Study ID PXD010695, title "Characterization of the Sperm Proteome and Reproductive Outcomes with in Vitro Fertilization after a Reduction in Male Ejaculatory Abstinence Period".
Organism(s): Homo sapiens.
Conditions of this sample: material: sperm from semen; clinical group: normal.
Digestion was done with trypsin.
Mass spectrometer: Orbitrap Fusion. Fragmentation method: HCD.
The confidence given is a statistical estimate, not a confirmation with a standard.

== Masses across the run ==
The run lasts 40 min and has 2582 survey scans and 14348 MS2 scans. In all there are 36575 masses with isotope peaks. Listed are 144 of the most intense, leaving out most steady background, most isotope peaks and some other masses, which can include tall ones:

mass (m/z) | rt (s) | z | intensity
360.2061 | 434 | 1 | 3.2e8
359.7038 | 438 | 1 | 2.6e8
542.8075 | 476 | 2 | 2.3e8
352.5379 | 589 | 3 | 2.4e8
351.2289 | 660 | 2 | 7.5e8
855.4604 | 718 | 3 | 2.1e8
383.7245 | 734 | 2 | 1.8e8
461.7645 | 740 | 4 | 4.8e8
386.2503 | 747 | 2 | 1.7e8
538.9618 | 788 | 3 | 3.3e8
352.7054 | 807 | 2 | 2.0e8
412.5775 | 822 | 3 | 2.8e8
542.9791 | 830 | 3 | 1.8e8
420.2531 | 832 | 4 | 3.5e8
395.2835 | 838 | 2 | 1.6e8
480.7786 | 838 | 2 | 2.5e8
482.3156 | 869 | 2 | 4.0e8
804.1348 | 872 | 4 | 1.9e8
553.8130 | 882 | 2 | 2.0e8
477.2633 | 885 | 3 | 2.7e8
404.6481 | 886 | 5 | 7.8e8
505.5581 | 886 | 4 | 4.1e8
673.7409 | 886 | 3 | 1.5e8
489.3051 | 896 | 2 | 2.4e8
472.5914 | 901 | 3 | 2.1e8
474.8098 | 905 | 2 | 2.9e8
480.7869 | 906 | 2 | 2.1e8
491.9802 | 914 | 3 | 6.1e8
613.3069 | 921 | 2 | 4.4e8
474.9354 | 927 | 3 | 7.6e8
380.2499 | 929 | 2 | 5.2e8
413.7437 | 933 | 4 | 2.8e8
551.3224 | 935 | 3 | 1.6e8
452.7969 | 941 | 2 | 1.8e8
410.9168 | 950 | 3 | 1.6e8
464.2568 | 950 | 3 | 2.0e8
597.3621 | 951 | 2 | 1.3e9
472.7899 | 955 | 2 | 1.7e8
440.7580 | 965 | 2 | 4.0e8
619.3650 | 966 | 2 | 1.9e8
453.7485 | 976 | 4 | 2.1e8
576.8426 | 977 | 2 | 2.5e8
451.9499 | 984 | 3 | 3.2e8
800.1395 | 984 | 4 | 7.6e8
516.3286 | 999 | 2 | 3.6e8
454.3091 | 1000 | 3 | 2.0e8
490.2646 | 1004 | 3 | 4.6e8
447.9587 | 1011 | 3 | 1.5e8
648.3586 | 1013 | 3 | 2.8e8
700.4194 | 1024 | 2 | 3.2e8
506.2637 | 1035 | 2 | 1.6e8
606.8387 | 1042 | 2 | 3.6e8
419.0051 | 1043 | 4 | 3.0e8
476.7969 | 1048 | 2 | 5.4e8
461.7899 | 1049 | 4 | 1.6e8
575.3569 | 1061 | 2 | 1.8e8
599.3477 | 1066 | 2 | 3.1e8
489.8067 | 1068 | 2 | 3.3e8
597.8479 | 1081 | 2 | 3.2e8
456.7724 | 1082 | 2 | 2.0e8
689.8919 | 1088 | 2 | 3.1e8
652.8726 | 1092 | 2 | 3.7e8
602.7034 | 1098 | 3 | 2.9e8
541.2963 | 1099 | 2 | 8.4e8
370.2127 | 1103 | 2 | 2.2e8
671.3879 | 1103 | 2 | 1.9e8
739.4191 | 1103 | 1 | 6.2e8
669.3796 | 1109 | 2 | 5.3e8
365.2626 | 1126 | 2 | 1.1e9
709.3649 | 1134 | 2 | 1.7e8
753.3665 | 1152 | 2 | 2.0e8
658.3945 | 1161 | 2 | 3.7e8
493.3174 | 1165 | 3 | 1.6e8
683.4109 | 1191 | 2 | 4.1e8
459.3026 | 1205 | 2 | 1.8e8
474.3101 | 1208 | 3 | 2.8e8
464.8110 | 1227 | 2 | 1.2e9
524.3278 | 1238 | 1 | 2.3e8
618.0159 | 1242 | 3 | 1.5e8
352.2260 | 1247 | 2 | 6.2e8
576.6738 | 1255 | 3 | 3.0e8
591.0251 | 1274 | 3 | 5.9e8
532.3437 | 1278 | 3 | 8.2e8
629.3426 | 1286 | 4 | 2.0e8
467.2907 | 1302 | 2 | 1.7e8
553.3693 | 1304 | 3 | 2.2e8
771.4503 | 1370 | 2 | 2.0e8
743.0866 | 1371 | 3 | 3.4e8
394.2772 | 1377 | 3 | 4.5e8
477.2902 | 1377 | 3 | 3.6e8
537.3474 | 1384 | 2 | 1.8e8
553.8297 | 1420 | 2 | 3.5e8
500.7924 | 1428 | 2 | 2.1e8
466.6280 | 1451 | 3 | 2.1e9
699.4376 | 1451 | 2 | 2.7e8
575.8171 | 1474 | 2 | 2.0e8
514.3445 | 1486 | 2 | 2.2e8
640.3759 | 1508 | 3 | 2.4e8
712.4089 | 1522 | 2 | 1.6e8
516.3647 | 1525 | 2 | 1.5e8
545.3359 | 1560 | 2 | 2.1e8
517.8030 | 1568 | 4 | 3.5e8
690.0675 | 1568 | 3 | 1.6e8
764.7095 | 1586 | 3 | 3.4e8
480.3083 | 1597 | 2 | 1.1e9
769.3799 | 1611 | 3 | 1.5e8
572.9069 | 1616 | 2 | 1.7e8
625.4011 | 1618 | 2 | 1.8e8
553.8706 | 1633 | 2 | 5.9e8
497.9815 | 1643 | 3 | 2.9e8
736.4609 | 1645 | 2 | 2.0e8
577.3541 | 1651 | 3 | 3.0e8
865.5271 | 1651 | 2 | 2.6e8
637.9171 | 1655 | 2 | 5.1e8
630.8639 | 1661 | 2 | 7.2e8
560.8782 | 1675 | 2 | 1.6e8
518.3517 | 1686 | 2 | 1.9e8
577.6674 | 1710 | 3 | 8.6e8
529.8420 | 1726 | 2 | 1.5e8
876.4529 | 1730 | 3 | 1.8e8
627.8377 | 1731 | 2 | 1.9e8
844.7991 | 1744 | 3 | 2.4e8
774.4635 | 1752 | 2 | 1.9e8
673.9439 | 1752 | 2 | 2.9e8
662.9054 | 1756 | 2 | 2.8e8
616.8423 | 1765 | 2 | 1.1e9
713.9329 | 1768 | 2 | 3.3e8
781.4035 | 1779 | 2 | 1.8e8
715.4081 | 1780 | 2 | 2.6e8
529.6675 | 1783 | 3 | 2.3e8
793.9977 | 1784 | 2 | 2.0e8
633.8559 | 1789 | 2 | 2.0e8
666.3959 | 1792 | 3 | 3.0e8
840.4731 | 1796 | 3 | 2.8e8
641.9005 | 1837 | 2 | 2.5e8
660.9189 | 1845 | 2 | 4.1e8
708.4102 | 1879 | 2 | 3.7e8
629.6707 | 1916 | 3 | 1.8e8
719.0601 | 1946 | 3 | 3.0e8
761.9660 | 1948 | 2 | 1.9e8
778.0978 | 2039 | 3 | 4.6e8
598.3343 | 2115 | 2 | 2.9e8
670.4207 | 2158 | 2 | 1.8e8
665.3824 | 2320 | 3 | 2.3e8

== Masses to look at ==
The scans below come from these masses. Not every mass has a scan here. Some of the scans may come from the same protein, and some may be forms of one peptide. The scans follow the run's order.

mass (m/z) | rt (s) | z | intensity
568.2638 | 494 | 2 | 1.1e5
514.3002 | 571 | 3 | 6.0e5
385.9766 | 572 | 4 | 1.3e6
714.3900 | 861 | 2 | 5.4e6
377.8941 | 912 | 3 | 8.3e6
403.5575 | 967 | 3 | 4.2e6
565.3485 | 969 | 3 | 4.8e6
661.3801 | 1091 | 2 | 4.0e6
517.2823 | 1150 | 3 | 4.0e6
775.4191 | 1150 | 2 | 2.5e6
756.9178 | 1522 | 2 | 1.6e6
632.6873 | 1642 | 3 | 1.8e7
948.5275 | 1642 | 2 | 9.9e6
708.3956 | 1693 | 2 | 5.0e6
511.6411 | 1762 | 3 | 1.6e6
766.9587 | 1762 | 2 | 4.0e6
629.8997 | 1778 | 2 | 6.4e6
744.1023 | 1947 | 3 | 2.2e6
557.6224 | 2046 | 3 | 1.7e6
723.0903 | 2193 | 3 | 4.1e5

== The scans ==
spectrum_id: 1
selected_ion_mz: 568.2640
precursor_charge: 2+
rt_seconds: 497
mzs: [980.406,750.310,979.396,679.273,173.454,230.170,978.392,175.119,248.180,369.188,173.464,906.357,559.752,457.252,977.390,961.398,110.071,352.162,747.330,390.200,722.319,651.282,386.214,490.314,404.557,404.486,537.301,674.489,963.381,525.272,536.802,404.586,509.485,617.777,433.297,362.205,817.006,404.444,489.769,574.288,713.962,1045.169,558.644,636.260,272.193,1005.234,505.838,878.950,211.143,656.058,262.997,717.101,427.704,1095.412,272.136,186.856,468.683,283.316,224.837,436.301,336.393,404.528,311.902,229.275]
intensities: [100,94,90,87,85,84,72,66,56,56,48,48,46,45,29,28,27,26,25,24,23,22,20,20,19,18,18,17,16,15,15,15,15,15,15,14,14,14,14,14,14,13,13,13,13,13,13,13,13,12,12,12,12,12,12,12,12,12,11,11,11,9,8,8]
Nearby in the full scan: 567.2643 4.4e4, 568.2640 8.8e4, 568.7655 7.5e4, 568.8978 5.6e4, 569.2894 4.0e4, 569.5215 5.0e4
Sequence: (tmt)-C(cam)C(cam)EAPNR
Estimated probability: 80%
Protein: Dynein axonemal heavy chain 10 (DNAH10, Q8IVF4), if the peptide is right
Matched peaks: {"y1": 175.12, "tag ion": 230.17, "y2-NH3": 272.14, "a1": 362.21, "y3-NH3": 369.19, "y3": 386.21, "b1": 390.20, "y4": 457.25, "precursor-NH3^2": 559.75, "a3": 651.28, "b3": 679.27, "a4": 722.32, "b4": 750.31, "b6": 961.40}

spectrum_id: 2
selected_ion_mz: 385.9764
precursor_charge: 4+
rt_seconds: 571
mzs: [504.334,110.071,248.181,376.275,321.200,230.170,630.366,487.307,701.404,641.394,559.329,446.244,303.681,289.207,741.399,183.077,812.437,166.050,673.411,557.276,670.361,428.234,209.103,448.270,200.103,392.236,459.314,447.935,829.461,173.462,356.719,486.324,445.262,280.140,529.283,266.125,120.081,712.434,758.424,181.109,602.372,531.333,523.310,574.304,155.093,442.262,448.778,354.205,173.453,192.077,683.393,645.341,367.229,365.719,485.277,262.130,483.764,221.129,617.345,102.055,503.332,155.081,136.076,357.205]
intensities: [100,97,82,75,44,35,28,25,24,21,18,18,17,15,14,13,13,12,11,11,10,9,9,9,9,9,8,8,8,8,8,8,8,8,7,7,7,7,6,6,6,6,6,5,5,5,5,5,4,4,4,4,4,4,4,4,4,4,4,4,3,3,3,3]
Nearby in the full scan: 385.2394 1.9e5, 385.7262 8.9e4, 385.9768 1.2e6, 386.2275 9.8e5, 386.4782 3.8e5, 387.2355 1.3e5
Sequence: (tmt)-AQSELAAHQK(tmt)
Estimated probability: 99%
Protein: Proteasome subunit alpha type-1 (PSMA1, P25786)
Matched peaks: {"immonium E": 102.06, "immonium H": 110.07, "int AH-CO": 181.11, "int AH": 209.10, "tag ion": 230.17, "int HQ": 266.13, "int AAH": 280.14, "y3^2": 321.20, "y4^2": 356.72, "y1": 376.28, "y5^2": 392.24, "y6^2": 448.78, "y2-H2O": 486.32, "y2-NH3": 487.31, "y2": 504.33, "b9-H2O^2": 574.30, "a4": 617.35, "y3": 641.39, "b4": 645.34, "y4": 712.43, "b5-NH3": 741.40, "b5": 758.42, "b6-NH3": 812.44, "b6": 829.46}

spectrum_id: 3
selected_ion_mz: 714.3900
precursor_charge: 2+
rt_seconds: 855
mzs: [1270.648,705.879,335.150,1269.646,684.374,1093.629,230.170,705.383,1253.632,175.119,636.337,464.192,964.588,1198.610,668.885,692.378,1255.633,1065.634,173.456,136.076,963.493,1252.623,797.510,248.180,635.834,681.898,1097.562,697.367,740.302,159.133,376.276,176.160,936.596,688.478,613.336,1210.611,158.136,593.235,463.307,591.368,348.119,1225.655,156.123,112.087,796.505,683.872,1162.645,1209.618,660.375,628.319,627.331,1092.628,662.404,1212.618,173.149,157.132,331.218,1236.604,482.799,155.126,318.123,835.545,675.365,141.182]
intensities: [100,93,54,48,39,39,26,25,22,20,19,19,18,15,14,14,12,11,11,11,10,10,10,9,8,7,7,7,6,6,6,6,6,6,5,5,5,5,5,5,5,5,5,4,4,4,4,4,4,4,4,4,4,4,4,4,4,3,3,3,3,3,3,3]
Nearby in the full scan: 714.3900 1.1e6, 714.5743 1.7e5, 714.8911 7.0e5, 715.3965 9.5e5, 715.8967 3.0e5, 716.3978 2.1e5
Sequence: (tmt)-TK(tmt)FEEC(cam)R
Estimated probability: 99%
Protein: Ran-specific GTPase-activating protein (RANBP1, P43487)
Matched peaks: {"immonium R-NH3": 112.09, "y1": 175.12, "tag ion": 230.17, "y2-NH3": 318.12, "b1": 331.22, "y2": 335.15, "y3": 464.19, "b4^2": 482.80, "y4": 593.24, "b6^2": 627.33, "b2": 688.48, "precursor-H2O^2": 705.38, "precursor-NH3^2": 705.88, "y5": 740.30, "b3": 835.55, "a4": 936.60, "b4": 964.59, "a5": 1065.63, "b5": 1093.63, "y6": 1097.56}

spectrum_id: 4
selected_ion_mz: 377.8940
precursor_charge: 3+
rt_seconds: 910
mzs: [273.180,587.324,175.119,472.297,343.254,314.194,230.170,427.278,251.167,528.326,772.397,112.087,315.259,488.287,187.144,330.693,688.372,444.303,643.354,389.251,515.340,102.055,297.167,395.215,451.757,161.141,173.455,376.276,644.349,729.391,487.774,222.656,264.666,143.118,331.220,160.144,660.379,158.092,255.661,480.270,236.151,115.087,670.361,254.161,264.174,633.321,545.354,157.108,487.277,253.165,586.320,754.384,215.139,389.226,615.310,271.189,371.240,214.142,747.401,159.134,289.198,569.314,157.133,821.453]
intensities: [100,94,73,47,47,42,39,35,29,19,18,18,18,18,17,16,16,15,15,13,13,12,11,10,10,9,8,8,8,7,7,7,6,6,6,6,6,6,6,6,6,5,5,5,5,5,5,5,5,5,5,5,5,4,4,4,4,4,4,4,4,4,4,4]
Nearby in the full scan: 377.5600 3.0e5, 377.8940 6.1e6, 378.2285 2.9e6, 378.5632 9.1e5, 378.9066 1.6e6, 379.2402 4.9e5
Sequence: (tmt)-LEDTIRR
Estimated probability: 70%
Next best: (tmt)-IEDTLRR 30%
Protein: Carnitine O-palmitoyltransferase 2, mitochondrial (CPT2, P23786) (or a close relative)
Matched peaks (top candidate): {"immonium E": 102.06, "immonium R-NH3": 112.09, "y1-H2O": 157.11, "y1-NH3": 158.09, "y1": 175.12, "int TI-CO": 187.14, "y3-NH3^2": 214.14, "int TI": 215.14, "y3^2": 222.66, "tag ion": 230.17, "y4-H2O^2": 264.17, "y4-NH3^2": 264.67, "y4^2": 273.18, "y2-NH3": 314.19, "a1": 315.26, "y5^2": 330.69, "y2": 331.22, "b1": 343.25, "int TIR": 371.24, "y6^2": 395.22, "y3-NH3": 427.28, "y3": 444.30, "b2": 472.30, "y4-NH3": 528.33, "y4": 545.35, "b3-H2O": 569.31, "b3": 587.32, "y5-NH3": 643.35, "y5": 660.38, "b4-H2O": 670.36, "b4": 688.37, "y6-NH3": 772.40}

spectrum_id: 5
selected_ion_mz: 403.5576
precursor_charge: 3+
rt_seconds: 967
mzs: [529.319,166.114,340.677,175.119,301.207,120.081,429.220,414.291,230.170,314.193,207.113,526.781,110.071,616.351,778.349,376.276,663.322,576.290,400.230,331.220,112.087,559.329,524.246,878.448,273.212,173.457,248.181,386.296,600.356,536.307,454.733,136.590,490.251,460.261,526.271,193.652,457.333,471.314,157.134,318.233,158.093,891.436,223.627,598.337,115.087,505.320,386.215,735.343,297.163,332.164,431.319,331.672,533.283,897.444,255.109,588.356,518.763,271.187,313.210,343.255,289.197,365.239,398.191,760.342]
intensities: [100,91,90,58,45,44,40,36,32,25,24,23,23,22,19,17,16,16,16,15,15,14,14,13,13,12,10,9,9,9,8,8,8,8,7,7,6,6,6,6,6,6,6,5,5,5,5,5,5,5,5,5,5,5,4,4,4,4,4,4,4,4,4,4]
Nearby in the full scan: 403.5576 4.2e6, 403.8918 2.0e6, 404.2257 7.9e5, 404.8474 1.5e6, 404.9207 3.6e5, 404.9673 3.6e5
Sequence: (tmt)-AIDSFDRR
Estimated probability: 99%
Protein: Dynein axonemal heavy chain 10 (DNAH10, Q8IVF4)
Matched peaks: {"immonium R-NH3": 112.09, "immonium F": 120.08, "y1-NH3": 158.09, "y2^2": 166.11, "y1": 175.12, "y3^2": 223.63, "tag ion": 230.17, "a1": 273.21, "y4^2": 297.16, "b1": 301.21, "y2-H2O": 313.21, "y2-NH3": 314.19, "y2": 331.22, "y5-H2O^2": 331.67, "y5-NH3^2": 332.16, "y5^2": 340.68, "a2": 386.30, "y6^2": 398.19, "b2": 414.29, "y3-NH3": 429.22, "y7^2": 454.73, "b3": 529.32, "y4-NH3": 576.29, "a4": 588.36, "b4-H2O": 598.34, "b4": 616.35, "y5-NH3": 663.32, "y6-NH3": 778.35, "b6": 878.45, "y7-NH3": 891.44}

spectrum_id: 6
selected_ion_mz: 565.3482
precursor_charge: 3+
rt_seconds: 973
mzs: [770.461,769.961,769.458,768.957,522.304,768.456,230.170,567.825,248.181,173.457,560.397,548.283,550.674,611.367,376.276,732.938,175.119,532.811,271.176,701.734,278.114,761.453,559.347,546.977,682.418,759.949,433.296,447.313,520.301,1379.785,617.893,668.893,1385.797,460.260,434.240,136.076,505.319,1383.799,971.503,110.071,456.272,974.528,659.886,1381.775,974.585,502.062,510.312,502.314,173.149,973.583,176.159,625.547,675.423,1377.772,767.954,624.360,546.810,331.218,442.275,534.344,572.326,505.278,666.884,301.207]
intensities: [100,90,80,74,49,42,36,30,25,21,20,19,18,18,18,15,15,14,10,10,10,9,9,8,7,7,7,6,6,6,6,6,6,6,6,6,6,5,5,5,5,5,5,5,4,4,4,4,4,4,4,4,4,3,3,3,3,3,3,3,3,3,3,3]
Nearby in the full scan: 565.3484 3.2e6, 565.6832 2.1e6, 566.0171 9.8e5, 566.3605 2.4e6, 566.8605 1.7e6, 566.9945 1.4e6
Sequence: (tmt)-TETTK(tmt)DLAK(tmt)
Estimated probability: 90%
Protein: Dynein axonemal heavy chain 10 (DNAH10, Q8IVF4) (or a close relative)
Matched peaks: {"tag ion": 230.17, "b1": 331.22, "y1": 376.28, "y2": 447.31, "b2": 460.26, "b5^2": 510.31, "precursor-H2O^3": 559.35, "y3": 560.40, "b6^2": 567.83, "y7^2": 617.89, "b8^2": 659.89, "y4": 675.42, "y8^2": 682.42}

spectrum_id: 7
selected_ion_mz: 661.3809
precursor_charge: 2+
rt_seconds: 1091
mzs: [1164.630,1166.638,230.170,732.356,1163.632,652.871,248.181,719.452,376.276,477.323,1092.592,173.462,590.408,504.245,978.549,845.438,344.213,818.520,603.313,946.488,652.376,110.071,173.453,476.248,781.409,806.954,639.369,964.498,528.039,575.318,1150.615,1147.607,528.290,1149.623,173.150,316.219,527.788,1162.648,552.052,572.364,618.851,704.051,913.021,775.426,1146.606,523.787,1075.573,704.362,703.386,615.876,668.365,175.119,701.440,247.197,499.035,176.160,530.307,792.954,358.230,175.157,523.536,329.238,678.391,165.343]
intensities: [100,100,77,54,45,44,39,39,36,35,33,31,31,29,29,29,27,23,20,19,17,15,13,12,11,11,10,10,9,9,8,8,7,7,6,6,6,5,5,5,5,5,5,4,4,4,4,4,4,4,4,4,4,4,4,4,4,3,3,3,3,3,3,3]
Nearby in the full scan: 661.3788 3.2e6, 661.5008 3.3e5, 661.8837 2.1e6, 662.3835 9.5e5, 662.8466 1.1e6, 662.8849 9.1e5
Sequence: (tmt)-NC(cam)VEITK(tmt)
Estimated probability: 99%
Protein: Dynein axonemal heavy chain 10 (DNAH10, Q8IVF4)
Matched peaks: {"tag ion": 230.17, "a1": 316.22, "b1": 344.21, "y1": 376.28, "a2": 476.25, "y2": 477.32, "b2": 504.25, "a3": 575.32, "y3": 590.41, "b3": 603.31, "precursor-H2O^2": 652.38, "precursor-NH3^2": 652.87, "y4-H2O": 701.44, "a4": 704.36, "y4": 719.45, "b4": 732.36, "y5": 818.52, "b5": 845.44, "b6": 946.49, "y6": 978.55}

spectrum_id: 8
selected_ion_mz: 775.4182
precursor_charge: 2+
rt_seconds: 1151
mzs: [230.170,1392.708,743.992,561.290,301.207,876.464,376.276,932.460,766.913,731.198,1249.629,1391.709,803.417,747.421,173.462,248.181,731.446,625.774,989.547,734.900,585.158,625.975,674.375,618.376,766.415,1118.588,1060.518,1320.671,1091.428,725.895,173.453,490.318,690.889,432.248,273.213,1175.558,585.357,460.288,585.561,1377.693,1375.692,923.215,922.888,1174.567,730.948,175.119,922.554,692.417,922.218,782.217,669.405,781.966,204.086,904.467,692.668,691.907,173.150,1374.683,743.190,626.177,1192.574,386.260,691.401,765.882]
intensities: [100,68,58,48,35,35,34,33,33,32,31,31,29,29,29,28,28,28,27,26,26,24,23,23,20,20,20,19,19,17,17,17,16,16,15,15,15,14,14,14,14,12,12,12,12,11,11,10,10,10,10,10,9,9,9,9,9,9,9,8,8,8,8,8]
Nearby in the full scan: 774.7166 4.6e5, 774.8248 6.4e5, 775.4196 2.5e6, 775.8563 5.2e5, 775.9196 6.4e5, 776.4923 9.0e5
Sequence: (tmt)-AMEIEEQNK(tmt)
Estimated probability: 99%
Protein: Dynein axonemal heavy chain 10 (DNAH10, Q8IVF4)
Matched peaks: {"tag ion": 230.17, "a1": 273.21, "b1": 301.21, "y1": 376.28, "b2": 432.25, "y2": 490.32, "b3": 561.29, "y3": 618.38, "b4": 674.38, "y4": 747.42, "precursor-H2O^2": 766.42, "precursor-NH3^2": 766.91, "b5": 803.42, "y5": 876.46, "a6": 904.47, "b6": 932.46, "y6": 989.55, "b7": 1060.52, "y7": 1118.59, "b8": 1174.57, "y8": 1249.63}

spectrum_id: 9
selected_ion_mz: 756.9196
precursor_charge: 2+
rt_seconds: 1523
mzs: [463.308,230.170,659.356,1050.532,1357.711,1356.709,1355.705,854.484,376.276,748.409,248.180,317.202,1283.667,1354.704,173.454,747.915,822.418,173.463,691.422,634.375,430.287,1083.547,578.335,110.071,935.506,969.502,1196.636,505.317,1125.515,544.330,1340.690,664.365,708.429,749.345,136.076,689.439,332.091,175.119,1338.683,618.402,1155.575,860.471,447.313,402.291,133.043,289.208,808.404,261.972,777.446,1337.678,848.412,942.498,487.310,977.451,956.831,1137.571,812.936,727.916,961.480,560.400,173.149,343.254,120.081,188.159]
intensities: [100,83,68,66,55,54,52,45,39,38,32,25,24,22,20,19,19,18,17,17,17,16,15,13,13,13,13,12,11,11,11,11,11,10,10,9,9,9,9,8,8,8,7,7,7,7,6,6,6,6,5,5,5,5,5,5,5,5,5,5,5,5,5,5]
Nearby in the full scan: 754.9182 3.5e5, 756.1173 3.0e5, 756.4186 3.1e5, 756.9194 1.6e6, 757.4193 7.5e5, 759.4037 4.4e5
Sequence: (tmt)-SLNDYLDSK(tmt)
Estimated probability: 99%
Protein: Dynein axonemal heavy chain 10 (DNAH10, Q8IVF4)
Matched peaks: {"immonium Y": 136.08, "tag ion": 230.17, "a1": 289.21, "b1": 317.20, "y1": 376.28, "a2": 402.29, "b2": 430.29, "y2": 463.31, "b3": 544.33, "y3": 578.34, "b4": 659.36, "y4": 691.42, "precursor-H2O^2": 747.92, "precursor-NH3^2": 748.41, "b5": 822.42, "y5": 854.48, "b6": 935.51, "y6": 969.50, "b7": 1050.53, "y7": 1083.55, "b8": 1137.57, "y8": 1196.64}

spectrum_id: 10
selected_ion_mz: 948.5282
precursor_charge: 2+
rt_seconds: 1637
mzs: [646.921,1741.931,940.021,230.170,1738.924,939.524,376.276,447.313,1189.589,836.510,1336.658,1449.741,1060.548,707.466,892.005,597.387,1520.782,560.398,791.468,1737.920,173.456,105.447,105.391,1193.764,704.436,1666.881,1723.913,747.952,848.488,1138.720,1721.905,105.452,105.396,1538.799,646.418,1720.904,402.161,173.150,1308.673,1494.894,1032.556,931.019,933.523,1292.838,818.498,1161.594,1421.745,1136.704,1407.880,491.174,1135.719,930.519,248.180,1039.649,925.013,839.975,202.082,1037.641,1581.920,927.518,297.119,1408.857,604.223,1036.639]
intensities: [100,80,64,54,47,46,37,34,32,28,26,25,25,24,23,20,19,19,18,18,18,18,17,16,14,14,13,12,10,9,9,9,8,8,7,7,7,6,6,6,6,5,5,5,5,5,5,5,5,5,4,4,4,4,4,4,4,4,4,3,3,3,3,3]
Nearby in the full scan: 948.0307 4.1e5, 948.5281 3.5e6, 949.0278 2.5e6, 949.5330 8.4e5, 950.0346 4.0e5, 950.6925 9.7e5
Sequence: (ac)-ASNSSDVK(tmt)EFLAK(tmt)
Estimated probability: 99%
Protein: a variant or close relative of cAMP-dependent protein kinase catalytic subunit alpha (PRKACA, P17612)
Matched peaks: {"int SN": 202.08, "tag ion": 230.17, "b3-H2O": 297.12, "y1": 376.28, "b4": 402.16, "y2": 447.31, "y3": 560.40, "y6^2": 597.39, "b6": 604.22, "y7^2": 646.92, "y8^2": 704.44, "y4": 707.47, "y9^2": 747.95, "y10^2": 791.47, "y5-H2O": 818.50, "y5": 836.51, "y11-NH3^2": 839.98, "y11^2": 848.49, "y12^2": 892.01, "precursor-H2O^2": 939.52, "precursor-NH3^2": 940.02, "a8": 1032.56, "b8": 1060.55, "a9": 1161.59, "b9": 1189.59, "y6": 1193.76, "y7": 1292.84, "a10": 1308.67, "b10": 1336.66, "a11": 1421.75, "b11": 1449.74, "y9": 1494.89, "b12": 1520.78, "y10": 1581.92}

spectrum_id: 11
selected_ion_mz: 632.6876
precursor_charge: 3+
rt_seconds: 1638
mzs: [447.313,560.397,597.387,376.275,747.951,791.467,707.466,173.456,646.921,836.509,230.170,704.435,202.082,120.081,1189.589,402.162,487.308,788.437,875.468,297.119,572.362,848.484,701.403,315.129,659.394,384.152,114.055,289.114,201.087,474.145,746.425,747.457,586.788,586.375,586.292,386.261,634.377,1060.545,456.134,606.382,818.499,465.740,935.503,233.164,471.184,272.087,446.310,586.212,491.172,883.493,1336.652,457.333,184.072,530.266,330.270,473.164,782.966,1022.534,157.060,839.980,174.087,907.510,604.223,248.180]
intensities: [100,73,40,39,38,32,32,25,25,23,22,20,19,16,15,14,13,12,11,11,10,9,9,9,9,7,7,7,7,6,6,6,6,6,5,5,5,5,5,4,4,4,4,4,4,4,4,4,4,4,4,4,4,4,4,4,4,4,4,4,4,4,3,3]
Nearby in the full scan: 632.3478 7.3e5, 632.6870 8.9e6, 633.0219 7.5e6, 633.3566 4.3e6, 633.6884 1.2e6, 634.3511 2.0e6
Same neutral mass as scan 10, at another charge and at about the same time. Recurring here: scan 10's y4, y5, y6^2, y7^2, y8^2, y9^2, y10^2 and y11^2.
Sequence: (ac)-ASNSSDVK(tmt)EFLAK(tmt)
Estimated probability: 99%
Protein: a variant or close relative of cAMP-dependent protein kinase catalytic subunit alpha (PRKACA, P17612)
Matched peaks: {"b1": 114.06, "immonium F": 120.08, "int SN-CO": 174.09, "int SN-H2O": 184.07, "b2": 201.09, "int SN": 202.08, "tag ion": 230.17, "int SNS": 289.11, "b3-H2O": 297.12, "b3": 315.13, "y1": 376.28, "b4-H2O": 384.15, "b4": 402.16, "y2": 447.31, "int VK(tmt)": 457.33, "b5-H2O": 471.18, "int K(tmt)E": 487.31, "y3": 560.40, "int DVK(tmt)": 572.36, "b6-H2O": 586.21, "b9-H2O^2": 586.29, "int VK(tmt)E": 586.38, "b9-NH3^2": 586.79, "y6^2": 597.39, "b6": 604.22, "int K(tmt)EF": 634.38, "y7^2": 646.92, "int SDVK(tmt)": 659.39, "int DVK(tmt)E": 701.40, "y8^2": 704.44, "y4": 707.47, "int K(tmt)EFL": 747.46, "y9^2": 747.95, "y10^2": 791.47, "y5-H2O": 818.50, "y5": 836.51, "y11-NH3^2": 839.98, "y11^2": 848.48, "y12-NH3^2": 883.49, "b8": 1060.55, "b9": 1189.59, "b10": 1336.65}

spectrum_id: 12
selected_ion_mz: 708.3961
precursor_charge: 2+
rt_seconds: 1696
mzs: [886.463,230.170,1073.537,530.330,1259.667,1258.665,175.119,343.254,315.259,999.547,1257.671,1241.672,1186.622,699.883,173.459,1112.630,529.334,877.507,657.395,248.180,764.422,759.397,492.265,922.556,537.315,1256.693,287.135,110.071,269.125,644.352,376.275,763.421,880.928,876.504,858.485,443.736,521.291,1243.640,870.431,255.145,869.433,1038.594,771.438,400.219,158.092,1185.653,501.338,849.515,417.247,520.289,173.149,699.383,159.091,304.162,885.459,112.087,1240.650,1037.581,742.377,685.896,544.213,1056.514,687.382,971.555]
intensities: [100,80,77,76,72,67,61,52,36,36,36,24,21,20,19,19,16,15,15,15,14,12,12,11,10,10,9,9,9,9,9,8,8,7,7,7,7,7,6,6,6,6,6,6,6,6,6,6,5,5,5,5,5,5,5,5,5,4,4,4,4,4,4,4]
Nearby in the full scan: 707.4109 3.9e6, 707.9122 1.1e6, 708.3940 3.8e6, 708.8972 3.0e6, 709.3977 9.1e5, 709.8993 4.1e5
Sequence: (tmt)-IWQNDILER
Estimated probability: 99%
Protein: Dynein axonemal heavy chain 10 (DNAH10, Q8IVF4)
Matched peaks: {"immonium R-NH3": 112.09, "y1-NH3": 158.09, "immonium W": 159.09, "y1": 175.12, "tag ion": 230.17, "y2-NH3": 287.14, "y2": 304.16, "a1": 315.26, "b1": 343.25, "y3-NH3": 400.22, "y3": 417.25, "a2": 501.34, "b2": 529.33, "y4": 530.33, "int WQND": 544.21, "b3": 657.40, "precursor-NH3^2": 699.88, "y6-NH3": 742.38, "y6": 759.40, "b4": 771.44, "b5-NH3": 869.43, "y7-NH3": 870.43, "b5": 886.46, "a6": 971.56, "b6": 999.55, "y8-NH3": 1056.51, "y8": 1073.54, "b7": 1112.63, "b8": 1241.67}

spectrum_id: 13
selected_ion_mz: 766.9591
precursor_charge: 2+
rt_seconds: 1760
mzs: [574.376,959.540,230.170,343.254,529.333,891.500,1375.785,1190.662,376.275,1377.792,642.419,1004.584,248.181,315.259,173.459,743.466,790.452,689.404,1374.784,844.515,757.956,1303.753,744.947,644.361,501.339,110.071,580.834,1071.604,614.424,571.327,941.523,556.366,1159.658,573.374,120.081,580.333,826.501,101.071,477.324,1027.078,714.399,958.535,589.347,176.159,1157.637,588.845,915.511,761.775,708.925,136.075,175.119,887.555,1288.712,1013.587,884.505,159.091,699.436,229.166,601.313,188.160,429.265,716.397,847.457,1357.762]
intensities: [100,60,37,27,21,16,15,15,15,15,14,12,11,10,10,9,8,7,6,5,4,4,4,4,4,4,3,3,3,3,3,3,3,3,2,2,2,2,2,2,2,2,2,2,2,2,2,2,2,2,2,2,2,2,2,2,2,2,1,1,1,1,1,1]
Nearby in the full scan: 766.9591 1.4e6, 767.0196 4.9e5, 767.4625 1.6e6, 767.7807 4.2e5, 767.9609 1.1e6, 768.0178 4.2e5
Sequence: (tmt)-LWLTTDPTK(tmt)
Estimated probability: 99%
Protein: Dynein axonemal heavy chain 10 (DNAH10, Q8IVF4)
Matched peaks: {"immonium W": 159.09, "tag ion": 230.17, "a1": 315.26, "b1": 343.25, "y1": 376.28, "y2": 477.32, "a2": 501.34, "b2": 529.33, "y3-H2O": 556.37, "y3": 574.38, "a3": 614.42, "b3": 642.42, "y4": 689.40, "b4": 743.47, "precursor-H2O^2": 757.96, "y5": 790.45, "b5-H2O": 826.50, "b5": 844.52, "y6": 891.50, "b6-H2O": 941.52, "b6": 959.54, "y7": 1004.58, "b8": 1157.64, "y8": 1190.66}

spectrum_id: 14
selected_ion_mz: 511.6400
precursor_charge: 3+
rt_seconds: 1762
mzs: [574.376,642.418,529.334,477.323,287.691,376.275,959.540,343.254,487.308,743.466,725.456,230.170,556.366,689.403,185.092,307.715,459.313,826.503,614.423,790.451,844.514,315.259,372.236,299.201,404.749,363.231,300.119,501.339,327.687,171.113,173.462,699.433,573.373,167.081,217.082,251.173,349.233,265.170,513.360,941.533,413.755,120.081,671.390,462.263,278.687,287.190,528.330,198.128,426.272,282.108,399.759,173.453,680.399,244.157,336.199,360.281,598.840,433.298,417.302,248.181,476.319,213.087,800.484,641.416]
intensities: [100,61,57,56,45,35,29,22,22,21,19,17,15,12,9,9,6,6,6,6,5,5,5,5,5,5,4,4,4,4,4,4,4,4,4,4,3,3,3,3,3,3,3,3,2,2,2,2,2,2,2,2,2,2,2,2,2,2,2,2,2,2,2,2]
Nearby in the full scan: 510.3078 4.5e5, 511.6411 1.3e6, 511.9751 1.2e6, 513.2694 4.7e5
Same neutral mass as scan 13, at another charge and at about the same time. The peaks in common include scan 13's b4, b5, b6, y1, y2, y3, y4 and y5.
Sequence: (tmt)-LWLTTDPTK(tmt)
Estimated probability: 99%
Protein: Dynein axonemal heavy chain 10 (DNAH10, Q8IVF4)
Matched peaks: {"int DP-CO": 185.09, "int DP": 213.09, "int TD": 217.08, "tag ion": 230.17, "y3-H2O^2": 278.69, "y3^2": 287.69, "a1": 315.26, "y4-H2O^2": 336.20, "b1": 343.25, "y1": 376.28, "y2-H2O": 459.31, "y2": 477.32, "a2": 501.34, "b2": 529.33, "y3-H2O": 556.37, "y3": 574.38, "a3": 614.42, "b3": 642.42, "y4-H2O": 671.39, "y4": 689.40, "b4-H2O": 725.46, "b4": 743.47, "y5": 790.45, "b5-H2O": 826.50, "b5": 844.51, "b6-H2O": 941.53, "b6": 959.54}

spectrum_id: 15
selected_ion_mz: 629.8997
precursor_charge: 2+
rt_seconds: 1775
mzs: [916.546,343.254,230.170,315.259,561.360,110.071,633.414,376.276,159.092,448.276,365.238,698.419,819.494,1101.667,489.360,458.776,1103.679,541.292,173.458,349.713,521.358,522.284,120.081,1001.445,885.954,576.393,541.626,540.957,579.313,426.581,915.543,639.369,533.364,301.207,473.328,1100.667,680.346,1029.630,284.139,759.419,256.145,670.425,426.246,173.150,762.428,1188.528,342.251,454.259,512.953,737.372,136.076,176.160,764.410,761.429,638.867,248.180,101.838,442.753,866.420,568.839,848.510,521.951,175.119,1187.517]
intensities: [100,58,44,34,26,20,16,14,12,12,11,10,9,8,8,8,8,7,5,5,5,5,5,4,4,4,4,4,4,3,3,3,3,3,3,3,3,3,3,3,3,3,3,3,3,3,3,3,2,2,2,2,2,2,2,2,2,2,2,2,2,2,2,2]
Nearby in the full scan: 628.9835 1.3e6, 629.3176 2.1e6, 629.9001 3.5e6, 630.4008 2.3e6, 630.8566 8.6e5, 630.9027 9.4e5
Sequence: (tmt)-IPWGSLK(tmt)
Estimated probability: 99%
Protein: Dynein axonemal heavy chain 10 (DNAH10, Q8IVF4)
Matched peaks: {"immonium W": 159.09, "tag ion": 230.17, "int PW-CO": 256.15, "int PW": 284.14, "a1": 315.26, "b1": 343.25, "y1": 376.28, "y6^2": 458.78, "y2": 489.36, "y3": 576.39, "y4": 633.41, "y5": 819.49, "y6": 916.55}

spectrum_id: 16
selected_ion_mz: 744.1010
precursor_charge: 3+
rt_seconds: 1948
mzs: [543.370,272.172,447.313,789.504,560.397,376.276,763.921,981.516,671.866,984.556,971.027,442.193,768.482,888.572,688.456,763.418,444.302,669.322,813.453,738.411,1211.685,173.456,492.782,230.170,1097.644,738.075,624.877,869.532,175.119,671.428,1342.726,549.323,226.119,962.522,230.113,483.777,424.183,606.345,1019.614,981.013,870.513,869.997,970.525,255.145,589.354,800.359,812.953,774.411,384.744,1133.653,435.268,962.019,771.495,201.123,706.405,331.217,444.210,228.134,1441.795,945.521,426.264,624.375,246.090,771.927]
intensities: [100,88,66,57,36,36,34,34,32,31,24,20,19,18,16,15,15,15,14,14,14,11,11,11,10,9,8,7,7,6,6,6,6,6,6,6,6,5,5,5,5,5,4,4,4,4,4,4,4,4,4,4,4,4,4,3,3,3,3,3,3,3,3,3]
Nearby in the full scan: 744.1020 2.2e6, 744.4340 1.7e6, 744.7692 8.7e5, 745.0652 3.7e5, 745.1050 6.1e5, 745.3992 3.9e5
Sequence: (tmt)-TIVPQTDLNMVTQLAK(tmt)
Estimated probability: 99%
Protein: Dynein axonemal heavy chain 10 (DNAH10, Q8IVF4)
Matched peaks: {"int VT": 201.12, "int PQ": 226.12, "int LN": 228.13, "int QT": 230.11, "tag ion": 230.17, "int NM": 246.09, "b1": 331.22, "y1": 376.28, "int PQTD": 442.19, "int TDLN": 444.21, "b2": 444.30, "y2": 447.31, "b3": 543.37, "y3": 560.40, "int PQTDLN": 669.32, "y4-NH3": 671.43, "y4": 688.46, "b5": 768.48, "y5-H2O": 771.50, "y5": 789.50, "b6": 869.53, "y6": 888.57, "b7": 984.56, "y7": 1019.61, "b8": 1097.64, "y8": 1133.65, "b9": 1211.69, "b10": 1342.73, "b11": 1441.80}

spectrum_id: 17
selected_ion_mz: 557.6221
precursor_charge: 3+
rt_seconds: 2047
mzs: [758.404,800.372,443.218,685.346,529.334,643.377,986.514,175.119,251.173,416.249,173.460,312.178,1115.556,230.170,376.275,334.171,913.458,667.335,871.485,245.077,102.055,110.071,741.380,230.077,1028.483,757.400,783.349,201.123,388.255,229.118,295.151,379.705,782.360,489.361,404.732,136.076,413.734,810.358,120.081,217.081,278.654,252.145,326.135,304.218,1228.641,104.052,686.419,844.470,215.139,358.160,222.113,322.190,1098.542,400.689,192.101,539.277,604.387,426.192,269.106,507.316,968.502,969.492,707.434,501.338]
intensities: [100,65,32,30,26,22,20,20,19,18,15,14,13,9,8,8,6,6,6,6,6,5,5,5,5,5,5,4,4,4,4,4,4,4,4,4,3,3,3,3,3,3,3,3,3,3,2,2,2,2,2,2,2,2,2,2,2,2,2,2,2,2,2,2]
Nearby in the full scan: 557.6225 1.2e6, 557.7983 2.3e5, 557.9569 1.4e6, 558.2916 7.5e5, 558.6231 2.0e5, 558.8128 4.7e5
Sequence: (tmt)-WLNDLDELMHR
Estimated probability: 99%
Protein: Dynein axonemal heavy chain 10 (DNAH10, Q8IVF4)
Matched peaks: {"immonium E": 102.06, "immonium M": 104.05, "immonium H": 110.07, "y1": 175.12, "int DL-CO": 201.12, "int DE-CO": 217.08, "y3^2": 222.11, "int DL": 229.12, "int ND": 230.08, "tag ion": 230.17, "int DE": 245.08, "int MH": 269.11, "y4^2": 278.65, "y2-NH3": 295.15, "y2": 312.18, "y5-H2O^2": 334.17, "int LDE": 358.16, "a1": 388.26, "y6^2": 400.69, "b1": 416.25, "y3-NH3": 426.19, "y3": 443.22, "a2": 501.34, "b2": 529.33, "y4-NH3": 539.28, "b3": 643.38, "y5-H2O": 667.34, "y5": 685.35, "b4-NH3": 741.38, "b4": 758.40, "y6-H2O": 782.36, "y6-NH3": 783.35, "y6": 800.37, "b5": 871.49, "y7": 913.46, "b6-H2O": 968.50, "b6-NH3": 969.49, "b6": 986.51, "y8": 1028.48, "b7": 1115.56, "b8": 1228.64}

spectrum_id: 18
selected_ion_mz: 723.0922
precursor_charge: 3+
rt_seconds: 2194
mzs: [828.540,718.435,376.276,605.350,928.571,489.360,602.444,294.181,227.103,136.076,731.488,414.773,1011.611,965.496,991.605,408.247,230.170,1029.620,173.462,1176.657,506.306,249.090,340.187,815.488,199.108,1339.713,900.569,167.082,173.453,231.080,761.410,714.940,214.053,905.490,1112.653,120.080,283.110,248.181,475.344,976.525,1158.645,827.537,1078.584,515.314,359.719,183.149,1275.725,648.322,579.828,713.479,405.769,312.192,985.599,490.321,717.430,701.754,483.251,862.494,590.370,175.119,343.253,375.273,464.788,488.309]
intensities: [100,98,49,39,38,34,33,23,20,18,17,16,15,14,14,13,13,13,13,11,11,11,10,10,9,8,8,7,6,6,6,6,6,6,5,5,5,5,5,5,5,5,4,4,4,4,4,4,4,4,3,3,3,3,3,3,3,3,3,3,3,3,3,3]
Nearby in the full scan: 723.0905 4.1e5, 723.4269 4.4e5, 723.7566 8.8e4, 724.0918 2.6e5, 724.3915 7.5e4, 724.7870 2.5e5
Sequence: (tmt)-LFDLPITM(ox)YPELLK(tmt)
Estimated probability: 90%
Protein: Dynein axonemal heavy chain 10 (DNAH10, Q8IVF4)
Matched peaks: {"immonium F": 120.08, "immonium Y": 136.08, "int PE-CO": 199.11, "int PE": 227.10, "tag ion": 230.17, "int TM(ox)-H2O": 231.08, "int TM(ox)": 249.09, "int PIT-H2O": 294.18, "int PIT": 312.19, "int PEL": 340.19, "b1": 343.25, "y1": 376.28, "y5-H2O^2": 405.77, "y5^2": 414.77, "y2": 489.36, "b2": 490.32, "y3": 602.44, "b3": 605.35, "precursor-CH4SO^3": 701.75, "y4-H2O": 713.48, "b4": 718.44, "y4": 731.49, "b5": 815.49, "y5": 828.54, "b6": 928.57, "y6": 991.61, "b7-H2O": 1011.61, "b7": 1029.62, "b8-CH4SO": 1112.65, "b8-H2O": 1158.65, "b8": 1176.66, "b9-CH4SO": 1275.73, "b9": 1339.71}

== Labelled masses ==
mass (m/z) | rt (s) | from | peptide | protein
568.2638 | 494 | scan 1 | (tmt)-C(cam)C(cam)EAPNR (uncertain) | DNAH10, if the peptide is right
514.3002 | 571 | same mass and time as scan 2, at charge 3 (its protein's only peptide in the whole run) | (tmt)-AQSELAAHQK(tmt) | PSMA1 (rests on one peptide)
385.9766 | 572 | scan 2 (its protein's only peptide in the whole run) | (tmt)-AQSELAAHQK(tmt) | PSMA1 (rests on one peptide)
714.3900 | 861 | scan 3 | (tmt)-TK(tmt)FEEC(cam)R | RANBP1
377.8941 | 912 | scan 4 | (tmt)-LEDTIRR (I or L uncertain) | CPT2 (or a close relative)
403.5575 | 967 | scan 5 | (tmt)-AIDSFDRR | DNAH10
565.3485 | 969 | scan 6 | (tmt)-TETTK(tmt)DLAK(tmt) | DNAH10 (or a close relative)
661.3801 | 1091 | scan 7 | (tmt)-NC(cam)VEITK(tmt) | DNAH10
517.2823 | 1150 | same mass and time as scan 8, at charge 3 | (tmt)-AMEIEEQNK(tmt) | DNAH10
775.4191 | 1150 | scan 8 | (tmt)-AMEIEEQNK(tmt) | DNAH10
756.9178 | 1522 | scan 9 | (tmt)-SLNDYLDSK(tmt) | DNAH10
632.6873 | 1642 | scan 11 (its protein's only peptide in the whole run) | (ac)-ASNSSDVK(tmt)EFLAK(tmt) | a variant or close relative of PRKACA (rests on one peptide)
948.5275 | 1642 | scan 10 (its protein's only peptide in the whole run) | (ac)-ASNSSDVK(tmt)EFLAK(tmt) | a variant or close relative of PRKACA (rests on one peptide)
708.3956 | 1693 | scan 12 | (tmt)-IWQNDILER | DNAH10
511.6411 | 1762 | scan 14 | (tmt)-LWLTTDPTK(tmt) | DNAH10
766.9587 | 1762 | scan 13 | (tmt)-LWLTTDPTK(tmt) | DNAH10
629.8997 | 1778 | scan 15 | (tmt)-IPWGSLK(tmt) | DNAH10
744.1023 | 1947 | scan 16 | (tmt)-TIVPQTDLNMVTQLAK(tmt) | DNAH10
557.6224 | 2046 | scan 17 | (tmt)-WLNDLDELMHR | DNAH10
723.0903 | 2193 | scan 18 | (tmt)-LFDLPITM(ox)YPELLK(tmt) | DNAH10

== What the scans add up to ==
- Scans 5, 6, 7, 8, 9, 12, 13, 14, 15, 16, 17 and 18: 11 peptides of Dynein axonemal heavy chain 10 (DNAH10, Q8IVF4). These scans cover residues 924-930, 1243-1256, 1553-1561, 1839-1847, 2307-2322, 3107-3115, 3334-3344, 3377-3385, 3964-3972, 4075-4081 and 4093-4100 of its 4471 residues. 1 of the peptides could also come from a close relative. Scan 1 may belong here too.